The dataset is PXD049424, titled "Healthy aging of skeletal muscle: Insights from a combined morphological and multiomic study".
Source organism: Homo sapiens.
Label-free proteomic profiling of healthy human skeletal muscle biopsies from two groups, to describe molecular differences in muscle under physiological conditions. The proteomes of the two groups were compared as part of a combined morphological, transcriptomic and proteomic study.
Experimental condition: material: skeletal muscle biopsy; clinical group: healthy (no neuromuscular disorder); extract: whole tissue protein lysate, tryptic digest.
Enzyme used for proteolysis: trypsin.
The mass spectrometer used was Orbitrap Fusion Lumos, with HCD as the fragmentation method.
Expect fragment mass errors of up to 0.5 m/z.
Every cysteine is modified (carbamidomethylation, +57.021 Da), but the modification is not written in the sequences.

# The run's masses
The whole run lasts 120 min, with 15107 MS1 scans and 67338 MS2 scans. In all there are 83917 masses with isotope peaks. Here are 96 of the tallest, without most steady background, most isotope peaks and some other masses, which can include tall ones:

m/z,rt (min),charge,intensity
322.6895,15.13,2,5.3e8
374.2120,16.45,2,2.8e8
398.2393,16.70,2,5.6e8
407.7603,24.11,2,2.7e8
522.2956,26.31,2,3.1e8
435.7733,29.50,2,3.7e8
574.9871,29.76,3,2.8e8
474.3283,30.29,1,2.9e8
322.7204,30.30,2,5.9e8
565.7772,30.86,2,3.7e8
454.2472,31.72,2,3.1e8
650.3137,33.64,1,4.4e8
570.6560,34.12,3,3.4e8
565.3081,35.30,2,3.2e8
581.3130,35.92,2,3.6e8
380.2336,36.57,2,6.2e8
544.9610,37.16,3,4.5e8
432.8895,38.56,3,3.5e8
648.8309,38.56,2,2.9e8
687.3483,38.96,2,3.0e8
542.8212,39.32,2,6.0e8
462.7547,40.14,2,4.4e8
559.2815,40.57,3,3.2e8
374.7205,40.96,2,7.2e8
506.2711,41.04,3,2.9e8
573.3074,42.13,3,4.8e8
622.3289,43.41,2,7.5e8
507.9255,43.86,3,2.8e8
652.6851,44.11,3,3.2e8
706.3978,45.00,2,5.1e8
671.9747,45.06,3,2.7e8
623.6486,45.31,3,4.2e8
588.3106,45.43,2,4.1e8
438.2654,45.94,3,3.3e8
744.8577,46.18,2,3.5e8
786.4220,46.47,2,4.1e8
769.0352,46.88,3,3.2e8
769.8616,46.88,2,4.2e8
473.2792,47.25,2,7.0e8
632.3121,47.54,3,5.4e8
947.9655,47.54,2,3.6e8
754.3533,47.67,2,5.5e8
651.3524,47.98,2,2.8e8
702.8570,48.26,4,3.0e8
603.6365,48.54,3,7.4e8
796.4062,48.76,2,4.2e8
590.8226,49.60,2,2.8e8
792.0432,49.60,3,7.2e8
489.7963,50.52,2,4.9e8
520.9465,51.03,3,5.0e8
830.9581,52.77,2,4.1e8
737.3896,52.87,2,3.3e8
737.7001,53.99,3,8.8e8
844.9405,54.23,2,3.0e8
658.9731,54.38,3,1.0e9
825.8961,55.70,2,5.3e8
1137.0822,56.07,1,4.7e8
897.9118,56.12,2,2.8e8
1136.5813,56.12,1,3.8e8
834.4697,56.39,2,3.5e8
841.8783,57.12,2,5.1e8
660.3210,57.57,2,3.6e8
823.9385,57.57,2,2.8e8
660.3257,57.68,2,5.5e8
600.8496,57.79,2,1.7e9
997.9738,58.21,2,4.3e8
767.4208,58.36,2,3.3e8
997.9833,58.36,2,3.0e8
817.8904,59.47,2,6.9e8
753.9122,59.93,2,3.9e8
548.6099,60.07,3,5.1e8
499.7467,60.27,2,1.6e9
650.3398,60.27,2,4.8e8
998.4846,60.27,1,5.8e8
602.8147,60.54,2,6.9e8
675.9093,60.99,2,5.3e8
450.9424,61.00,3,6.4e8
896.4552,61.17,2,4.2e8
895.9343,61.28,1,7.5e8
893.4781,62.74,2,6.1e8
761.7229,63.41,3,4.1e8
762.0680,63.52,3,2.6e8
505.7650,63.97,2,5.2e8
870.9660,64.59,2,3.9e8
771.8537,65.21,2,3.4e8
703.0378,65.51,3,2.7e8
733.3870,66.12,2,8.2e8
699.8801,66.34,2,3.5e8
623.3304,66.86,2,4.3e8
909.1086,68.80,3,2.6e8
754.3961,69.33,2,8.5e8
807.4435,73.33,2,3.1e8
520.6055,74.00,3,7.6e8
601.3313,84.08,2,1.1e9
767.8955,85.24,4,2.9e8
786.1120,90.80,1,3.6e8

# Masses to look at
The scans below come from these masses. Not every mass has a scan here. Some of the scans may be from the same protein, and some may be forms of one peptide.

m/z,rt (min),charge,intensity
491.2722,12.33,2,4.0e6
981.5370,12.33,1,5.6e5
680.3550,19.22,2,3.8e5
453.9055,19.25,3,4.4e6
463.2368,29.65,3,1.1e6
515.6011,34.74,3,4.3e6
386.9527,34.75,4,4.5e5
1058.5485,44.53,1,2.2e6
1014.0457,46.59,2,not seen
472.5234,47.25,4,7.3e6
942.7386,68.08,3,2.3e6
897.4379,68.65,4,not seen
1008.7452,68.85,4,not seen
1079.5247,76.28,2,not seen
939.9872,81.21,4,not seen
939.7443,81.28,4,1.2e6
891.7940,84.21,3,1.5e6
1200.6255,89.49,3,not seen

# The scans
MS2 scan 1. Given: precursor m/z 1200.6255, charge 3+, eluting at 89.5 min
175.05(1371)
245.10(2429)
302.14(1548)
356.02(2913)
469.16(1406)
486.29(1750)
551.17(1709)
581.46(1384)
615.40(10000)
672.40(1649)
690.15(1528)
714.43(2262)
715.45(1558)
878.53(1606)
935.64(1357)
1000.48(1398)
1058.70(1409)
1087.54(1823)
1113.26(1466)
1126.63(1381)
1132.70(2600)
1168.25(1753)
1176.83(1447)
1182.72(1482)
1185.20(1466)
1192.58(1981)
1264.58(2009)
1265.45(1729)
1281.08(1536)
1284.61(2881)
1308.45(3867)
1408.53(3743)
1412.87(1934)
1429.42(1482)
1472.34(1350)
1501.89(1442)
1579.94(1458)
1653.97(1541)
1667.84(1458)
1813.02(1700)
Fragment ions:
y5	615.40
y6 +V	714.43
y11	1284.61
y12 +K	1412.87
y15 +TWI	1813.02
y20++	1192.58
y22++ +GS	1264.58
y23++ +S	1308.45
y25++ +SI	1408.53
b3 +GDE	302.14
b5 +IA	486.29
b24++	1281.08
Sequences that fit:
1. GDEIALDASISGSPYPTITWIKDENVIVPEEIK 90%

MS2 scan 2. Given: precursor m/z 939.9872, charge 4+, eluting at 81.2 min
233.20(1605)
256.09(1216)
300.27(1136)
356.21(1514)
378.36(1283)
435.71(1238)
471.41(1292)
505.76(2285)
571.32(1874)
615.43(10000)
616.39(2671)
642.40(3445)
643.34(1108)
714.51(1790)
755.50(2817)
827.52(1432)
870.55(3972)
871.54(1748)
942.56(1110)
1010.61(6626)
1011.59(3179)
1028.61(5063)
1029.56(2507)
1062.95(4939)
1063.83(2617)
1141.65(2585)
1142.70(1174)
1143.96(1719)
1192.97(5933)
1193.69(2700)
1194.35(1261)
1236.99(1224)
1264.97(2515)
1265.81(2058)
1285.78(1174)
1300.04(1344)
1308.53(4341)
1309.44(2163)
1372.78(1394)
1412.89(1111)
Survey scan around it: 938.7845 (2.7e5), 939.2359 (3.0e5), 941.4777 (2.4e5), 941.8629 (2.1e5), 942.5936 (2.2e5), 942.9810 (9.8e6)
Fragment ions:
y5	615.43
y6 +V	714.51
y7 +I	827.52
y11	1285.78
y20++	1192.97
y23++ +SGS	1308.53
y31+++	1143.96
b5	571.32
b6 +A	642.40
b7 +L	755.50
b7++	378.36
b8 +D	870.55
b8++	435.71
b9++ +A	471.41
b10 +S	1028.61
b11 +I	1141.65
b14 +SGS	1372.78
b10-H2O	1010.61
y29+++ or y18++	1062.95
y21++ or b23++	1236.99
y5 isotope	616.39
b6 isotope	643.34
b8 isotope	871.54
b10-H2O isotope	1011.59
b10 isotope	1029.56
b11 isotope	1142.70
Sequences that fit:
1. RGDEIALDASISGSPYPTITWIKDEN(+0.98)VIVPEEIK 40%
2. RGDEIALDASISGSPYPTITWIKDENVIVPEEIK at M+1 25%

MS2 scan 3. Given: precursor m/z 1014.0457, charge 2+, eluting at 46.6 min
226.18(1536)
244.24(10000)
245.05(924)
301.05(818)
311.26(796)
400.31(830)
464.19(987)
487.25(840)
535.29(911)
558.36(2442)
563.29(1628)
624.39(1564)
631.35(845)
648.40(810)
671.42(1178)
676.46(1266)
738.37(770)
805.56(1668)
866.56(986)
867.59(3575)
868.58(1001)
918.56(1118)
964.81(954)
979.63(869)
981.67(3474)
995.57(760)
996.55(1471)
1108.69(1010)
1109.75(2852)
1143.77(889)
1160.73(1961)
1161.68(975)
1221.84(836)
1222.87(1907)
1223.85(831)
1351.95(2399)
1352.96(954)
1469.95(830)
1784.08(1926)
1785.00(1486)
Fragment ions:
y2 +PK	244.24
y4 +QD	487.25
y5 +A	558.36
y6 +I	671.42
y8 +PV	867.59
y9 +N	981.67
y10 +K	1109.75
y11 +L	1222.87
y12 +E	1351.95
y18++	964.81
b5	400.31
b6 +Y	563.29
b7 +I	676.46
b8 +E	805.56
b9 +L	918.56
b11 +KN	1160.73
b14 +PVI	1469.95
b17 +AQD	1784.08
y2-H2O	226.18
b11-NH3	1143.77
a6	535.29
a7	648.40
y8 isotope	868.58
b11 isotope	1161.68
y11 isotope	1223.85
y12 isotope	1352.96
b17 isotope	1785.00
Sequences that fit:
1. VGGGEYIELKNPVIAQDPK 99%

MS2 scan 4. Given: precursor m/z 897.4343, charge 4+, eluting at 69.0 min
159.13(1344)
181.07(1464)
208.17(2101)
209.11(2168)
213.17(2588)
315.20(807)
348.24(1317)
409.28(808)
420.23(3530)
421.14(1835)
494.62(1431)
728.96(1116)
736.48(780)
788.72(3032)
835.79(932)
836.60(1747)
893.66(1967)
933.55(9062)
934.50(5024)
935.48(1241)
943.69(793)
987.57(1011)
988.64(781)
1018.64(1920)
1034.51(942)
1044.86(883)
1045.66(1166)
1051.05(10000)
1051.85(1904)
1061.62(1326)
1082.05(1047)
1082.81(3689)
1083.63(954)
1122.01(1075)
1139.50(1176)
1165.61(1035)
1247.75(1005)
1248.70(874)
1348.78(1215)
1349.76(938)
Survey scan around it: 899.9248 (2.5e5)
Fragment ions:
y4	348.24
y8	836.60
y9 +P	933.55
y10 +K	1061.62
y11 +W	1247.75
y12 +T	1348.78
y20++	1082.05
y21++ +N	1139.50
b2-H2O	208.17
b2-NH3	209.11
b4-H2O	420.23
Imm-W	159.13
y9 isotope	934.50
y11 isotope	1248.70
y12 isotope	1349.76
Sequences that fit:
1. QPPDPPVDVEVHNPTAEAMTITWKPPLYDGGSK 90%

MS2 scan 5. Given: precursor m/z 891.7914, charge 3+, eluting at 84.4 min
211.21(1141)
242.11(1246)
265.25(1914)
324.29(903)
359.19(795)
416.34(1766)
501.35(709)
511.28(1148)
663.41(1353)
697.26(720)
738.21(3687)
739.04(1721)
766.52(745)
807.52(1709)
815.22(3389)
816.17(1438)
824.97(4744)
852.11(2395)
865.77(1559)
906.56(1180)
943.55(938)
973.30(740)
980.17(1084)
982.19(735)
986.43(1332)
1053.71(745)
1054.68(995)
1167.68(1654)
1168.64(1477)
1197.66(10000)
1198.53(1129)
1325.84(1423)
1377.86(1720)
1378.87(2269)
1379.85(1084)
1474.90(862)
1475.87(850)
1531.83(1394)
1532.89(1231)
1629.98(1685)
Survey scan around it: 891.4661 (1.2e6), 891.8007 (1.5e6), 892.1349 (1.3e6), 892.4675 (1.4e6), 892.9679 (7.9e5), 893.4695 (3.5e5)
Fragment ions:
y3 +IRK	416.34
y6 +FED	807.52
y7 +V	906.56
y8 +F	1053.71
y9 +N(+0.98)	1168.64
y11 +PI	1378.87
y12++ +P	738.21
y14 +PG	1629.98
y14++	815.22
y17++ +LDT	980.17
b5++	265.25
b9	943.55
b5-H2O	511.28
a5	501.35
y11 isotope	1379.85
Sequences that fit:
1. APCTVSVLDTPGPPIN(+0.98)FVFEDIRK 75%

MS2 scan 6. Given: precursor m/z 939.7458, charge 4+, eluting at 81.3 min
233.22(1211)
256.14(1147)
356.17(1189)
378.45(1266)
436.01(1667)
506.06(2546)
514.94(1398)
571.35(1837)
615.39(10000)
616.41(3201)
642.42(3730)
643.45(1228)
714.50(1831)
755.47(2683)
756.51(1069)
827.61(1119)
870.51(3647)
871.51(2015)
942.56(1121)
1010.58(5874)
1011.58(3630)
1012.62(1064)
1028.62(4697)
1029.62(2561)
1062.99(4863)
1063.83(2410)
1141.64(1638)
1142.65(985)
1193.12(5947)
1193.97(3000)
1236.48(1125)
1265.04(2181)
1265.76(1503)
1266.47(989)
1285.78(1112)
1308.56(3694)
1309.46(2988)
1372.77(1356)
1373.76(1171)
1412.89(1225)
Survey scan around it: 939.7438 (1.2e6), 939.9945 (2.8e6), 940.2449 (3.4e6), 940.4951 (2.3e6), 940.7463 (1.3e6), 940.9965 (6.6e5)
Against scan 1, the neutral mass is about 156.10 Da heavier. Shared peaks include that scan's y5, y6, y12, y22++ and y23++. Shifted by that mass: that scan's b5 to 642.42 (b6 here).
Fragment ions:
y5	615.39
y6 +V	714.50
y7 +I	827.61
y12	1412.89
y20++	1193.12
y22++ +GS	1265.04
y23++ +S	1308.56
b5	571.35
b6 +A	642.42
b7 +L	755.47
b7++	378.45
b8 +D	870.51
b8++	436.01
b10 +AS	1028.62
b10++	514.94
b11 +I	1141.64
b13 +SG	1285.78
b14 +S	1372.77
b10-H2O	1010.58
y18++ or y29+++	1062.99
y21++ or b23++	1236.48
y5 isotope	616.41
b6 isotope	643.45
b7 isotope	756.51
b8 isotope	871.51
b10-H2O isotope	1011.58
b10 isotope	1029.62
b11 isotope	1142.65
b14 isotope	1373.76
Sequences that fit:
1. RGDEIALDASISGSPYPTITWIKDENVIVPEEIK 90%

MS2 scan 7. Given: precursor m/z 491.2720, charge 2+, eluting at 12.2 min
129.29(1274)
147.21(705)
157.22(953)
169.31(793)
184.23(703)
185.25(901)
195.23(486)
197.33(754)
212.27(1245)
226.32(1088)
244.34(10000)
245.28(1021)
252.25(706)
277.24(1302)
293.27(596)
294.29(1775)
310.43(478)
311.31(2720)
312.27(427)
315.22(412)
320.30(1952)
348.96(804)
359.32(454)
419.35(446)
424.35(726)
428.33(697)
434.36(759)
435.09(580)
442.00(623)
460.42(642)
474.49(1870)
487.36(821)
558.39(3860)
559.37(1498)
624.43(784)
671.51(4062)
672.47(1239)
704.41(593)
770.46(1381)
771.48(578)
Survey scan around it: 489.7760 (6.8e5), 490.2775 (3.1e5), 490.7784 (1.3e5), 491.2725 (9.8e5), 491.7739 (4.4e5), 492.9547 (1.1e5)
Relative to scan 3, the neutral mass is about 1045.55 Da lighter. Recurring here: that scan's y2, y4, y5 and y6. Moved by the same mass: that scan's b14 to 424.35 (b4 here).
Fragment ions:
y1 +K	147.21
y2 +P	244.34
y3 +D	359.32
y4 +Q	487.36
y5 +A	558.39
y6 +I	671.51
y7 +V	770.46
y8++ +P	434.36
b2 +NP	212.27
b3 +V	311.31
b4 +I	424.35
y1-H2O	129.29
y2-H2O	226.32
b2-NH3	195.23
b3-H2O	293.27
b3-NH3	294.29
a2	184.23
y5 isotope	559.37
y6 isotope	672.47
y7 isotope	771.48
Sequences that fit:
1. NPVIAQDPK 99%

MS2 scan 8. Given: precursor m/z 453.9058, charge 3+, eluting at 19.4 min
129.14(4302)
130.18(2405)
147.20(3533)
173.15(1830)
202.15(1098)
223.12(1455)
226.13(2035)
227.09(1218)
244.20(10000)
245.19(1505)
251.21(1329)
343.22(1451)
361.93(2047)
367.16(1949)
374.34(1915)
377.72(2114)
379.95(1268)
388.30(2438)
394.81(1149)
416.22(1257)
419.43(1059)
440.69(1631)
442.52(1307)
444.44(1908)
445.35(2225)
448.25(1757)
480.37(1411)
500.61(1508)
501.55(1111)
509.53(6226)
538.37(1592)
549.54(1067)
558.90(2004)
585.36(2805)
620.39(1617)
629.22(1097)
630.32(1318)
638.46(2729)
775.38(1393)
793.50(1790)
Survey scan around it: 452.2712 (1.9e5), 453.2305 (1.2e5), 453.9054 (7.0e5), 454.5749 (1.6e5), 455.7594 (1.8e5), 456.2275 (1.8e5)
Fragment ions:
y1 +K	147.20
y2 +P	244.20
y3 +V	343.22
y5 +LE	585.36
y6++ +H	361.93
y7 +A	793.50
y8++ +S	440.69
y11+++ +DHI	416.22
b3 +NDH	367.16
b4 +I	480.37
b6 +SA	638.46
b7 +H	775.38
b9++ +LE	509.53
b10++ +V	558.90
y1-H2O	129.14
a2	202.15
b7++ or y7-H2O++	388.30
parent-H2O+++	448.25
Sequences that fit:
1. NDHISAHLEVPK 99%

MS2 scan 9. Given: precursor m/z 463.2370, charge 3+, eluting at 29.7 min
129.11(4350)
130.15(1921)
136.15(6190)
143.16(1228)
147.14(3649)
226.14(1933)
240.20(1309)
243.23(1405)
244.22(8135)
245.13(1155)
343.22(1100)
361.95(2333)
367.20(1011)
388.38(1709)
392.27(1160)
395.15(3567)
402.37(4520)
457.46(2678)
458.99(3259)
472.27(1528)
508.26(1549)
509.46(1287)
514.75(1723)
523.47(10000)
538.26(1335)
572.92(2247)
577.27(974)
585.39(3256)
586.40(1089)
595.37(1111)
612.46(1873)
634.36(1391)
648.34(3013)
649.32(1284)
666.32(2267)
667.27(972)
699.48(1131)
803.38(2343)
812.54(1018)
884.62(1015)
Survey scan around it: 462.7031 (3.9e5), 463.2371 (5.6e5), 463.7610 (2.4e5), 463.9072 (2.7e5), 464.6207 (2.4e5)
Against scan 8, this peptide measures about 27.99 Da heavier. Shared peaks include scan 8's y1, y2, y3, y5 and y6++. Moved by the same mass, divided by the ion's charge: that scan's b3 to 395.15, b4 to 508.26, b6 to 666.32, b7 to 803.38, b9++ to 523.47.
Fragment ions:
y1 +K	147.14
y2 +P	244.22
y3 +V	343.22
y4 +E	472.27
y5 +L	585.39
y6++ +H	361.95
b1 +(+27.99)-N	143.16
b3 +DH	395.15
b4 +I	508.26
b5 +S	595.37
b6 +A	666.32
b7 +H	803.38
b7++	402.37
b8++ +L	458.99
b9++ +E	523.47
b10++ +V	572.92
y1-H2O	129.11
y2-H2O	226.14
y7-H2O++	388.38
b5-H2O	577.27
b6-H2O	648.34
b11-H2O++	612.46
a3	367.20
parent-H2O+++	457.46
y5 isotope	586.40
b6-H2O isotope	649.32
b6 isotope	667.27
Sequences that fit:
1. (+27.99)-NDHISAHLEVPK 90%

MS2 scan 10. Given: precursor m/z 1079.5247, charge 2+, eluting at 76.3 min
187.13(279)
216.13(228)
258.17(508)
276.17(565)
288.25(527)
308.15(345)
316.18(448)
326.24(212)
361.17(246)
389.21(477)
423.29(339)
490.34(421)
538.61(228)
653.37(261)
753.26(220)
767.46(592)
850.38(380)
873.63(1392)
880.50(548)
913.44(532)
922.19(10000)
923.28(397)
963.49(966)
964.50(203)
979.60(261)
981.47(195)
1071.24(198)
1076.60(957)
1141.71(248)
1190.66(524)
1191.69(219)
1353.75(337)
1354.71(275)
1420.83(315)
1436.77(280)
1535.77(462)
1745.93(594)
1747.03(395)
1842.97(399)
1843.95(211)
Fragment ions:
y2 +EK	276.17
y3 +L	389.21
y4 +T	490.34
y5 +Y	653.37
y6 +N	767.46
y7 +I	880.50
y13	1420.83
y14 +D	1535.77
y16 +PL	1745.93
y16++	873.63
y17 +P	1842.97
y17++	922.19
b2 +WE	316.18
y2-H2O	258.17
a2	288.25
y16 isotope	1747.03
y17 isotope	1843.95
Sequences that fit:
1. WEPPLDDGGS(-18.01)EIINYTLEK 30%
2. WEPPLDDGGSE(-18.01)IINYTLEK 30%
3. WEPPLDD(-18.01)GGSEIINYTLEK 25%
4. WEPPLD(-18.01)DGGSEIINYTLEK 5%

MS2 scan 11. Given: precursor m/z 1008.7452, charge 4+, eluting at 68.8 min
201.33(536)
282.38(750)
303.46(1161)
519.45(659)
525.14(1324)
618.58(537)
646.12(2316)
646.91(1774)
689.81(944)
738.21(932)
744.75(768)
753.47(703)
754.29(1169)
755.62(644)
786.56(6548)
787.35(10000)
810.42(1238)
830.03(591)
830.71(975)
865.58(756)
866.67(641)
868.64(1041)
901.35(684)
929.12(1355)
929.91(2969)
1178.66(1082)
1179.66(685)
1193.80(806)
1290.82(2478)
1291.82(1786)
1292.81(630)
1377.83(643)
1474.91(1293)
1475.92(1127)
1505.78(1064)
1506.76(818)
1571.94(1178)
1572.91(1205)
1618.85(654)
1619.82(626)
Fragment ions:
y3 +AGR	303.46
y5 +TD	519.45
y6 +V	618.58
y7 +H	755.62
y8 +L	868.64
y11 +PLD	1193.80
y12 +P	1290.82
y12++	646.12
y13 +S	1377.83
y13++	689.81
y14 +P	1474.91
y14++	738.21
y15 +P	1571.94
y15++	786.56
y16++ +S	830.03
y18++ +PT	929.12
b2 +AE	201.33
b9	865.58
b12 +PSE	1178.66
b15 +PTE	1505.78
b15++	753.47
b16 +I	1618.85
b12 isotope	1179.66
y12 isotope	1291.82
y14 isotope	1475.92
b15 isotope	1506.76
y15 isotope	1572.91
b16 isotope	1619.82
Sequences that fit:
1. AENEAGVGHPSEPTEILSIEDPTSPPSPPLDLHVTDAGR 99%

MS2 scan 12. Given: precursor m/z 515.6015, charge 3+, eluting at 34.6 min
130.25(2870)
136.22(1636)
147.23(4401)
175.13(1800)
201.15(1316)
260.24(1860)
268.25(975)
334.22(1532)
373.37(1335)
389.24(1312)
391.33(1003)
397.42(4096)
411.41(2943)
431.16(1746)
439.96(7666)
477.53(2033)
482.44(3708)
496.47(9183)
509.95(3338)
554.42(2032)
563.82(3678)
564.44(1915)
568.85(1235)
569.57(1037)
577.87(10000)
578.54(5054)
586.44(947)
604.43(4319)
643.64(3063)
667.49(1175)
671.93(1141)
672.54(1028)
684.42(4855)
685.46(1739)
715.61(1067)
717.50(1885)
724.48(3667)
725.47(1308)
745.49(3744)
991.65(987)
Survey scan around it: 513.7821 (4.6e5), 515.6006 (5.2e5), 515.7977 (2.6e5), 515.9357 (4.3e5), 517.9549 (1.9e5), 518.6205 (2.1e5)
Fragment ions:
y1 +K	147.23
y2 +I	260.24
y3 +M	391.33
y4 +Y	554.42
y5 +L	667.49
y6 +G	724.48
y11++	671.93
y12++ +S	715.61
y12+++	477.53
b6	684.42
b7++ +H	411.41
b8++ +G	439.96
b9 +L	991.65
b9++	496.47
b10++ +Y	577.87
b11++ +M	643.64
y1-NH3	130.25
y3-H2O	373.37
b10-H2O++	568.85
a2	175.13
parent-H2O+++	509.95
Imm-Y	136.22
b6 isotope	685.46
y6 isotope	725.47
Sequences that fit:
1. DSLRPDHGLYMIK 99%

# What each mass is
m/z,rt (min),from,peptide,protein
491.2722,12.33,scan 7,NPVIAQDPK,TTN
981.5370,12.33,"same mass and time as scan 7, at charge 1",NPVIAQDPK,TTN
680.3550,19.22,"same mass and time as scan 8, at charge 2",NDHISAHLEVPK,TTN
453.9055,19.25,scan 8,NDHISAHLEVPK,TTN
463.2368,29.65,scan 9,(+27.99)-NDHISAHLEVPK,TTN
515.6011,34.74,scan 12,DSLRPDHGLYMIK,TTN
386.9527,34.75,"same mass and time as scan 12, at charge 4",DSLRPDHGLYMIK,TTN
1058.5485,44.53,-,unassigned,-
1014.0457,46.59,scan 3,VGGGEYIELKNPVIAQDPK,TTN
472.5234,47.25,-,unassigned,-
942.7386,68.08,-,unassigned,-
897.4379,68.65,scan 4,QPPDPPVDVEVHNPTAEAMTITWKPPLYDGGSK,TTN
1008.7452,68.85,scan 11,AENEAGVGHPSEPTEILSIEDPTSPPSPPLDLHVTDAGR,TTN
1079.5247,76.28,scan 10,WEPPLDDGGS(-18.01)EIINYTLEK (site uncertain),TTN
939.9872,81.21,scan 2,RGDEIALDASISGSPYPTITWIKDEN(+0.98)VIVPEEIK (only a guess),"TTN, if the peptide is right"
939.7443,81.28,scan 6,RGDEIALDASISGSPYPTITWIKDENVIVPEEIK,TTN
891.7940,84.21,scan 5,APCTVSVLDTPGPPIN(+0.98)FVFEDIRK (uncertain),"TTN, if the peptide is right"
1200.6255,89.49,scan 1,GDEIALDASISGSPYPTITWIKDENVIVPEEIK,TTN

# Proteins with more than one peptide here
- Scans 1, 3, 4, 6, 7, 8, 9, 10, 11 and 12: 9 peptides of Titin (TTN, Q8WZ42). These scans cover residues 15187-15225, 15364-15375, 15486-15537, 15620-15653, 15697-15709 and 15749-15767 of its 34350 residues. Scans 2 and 5 may belong here too.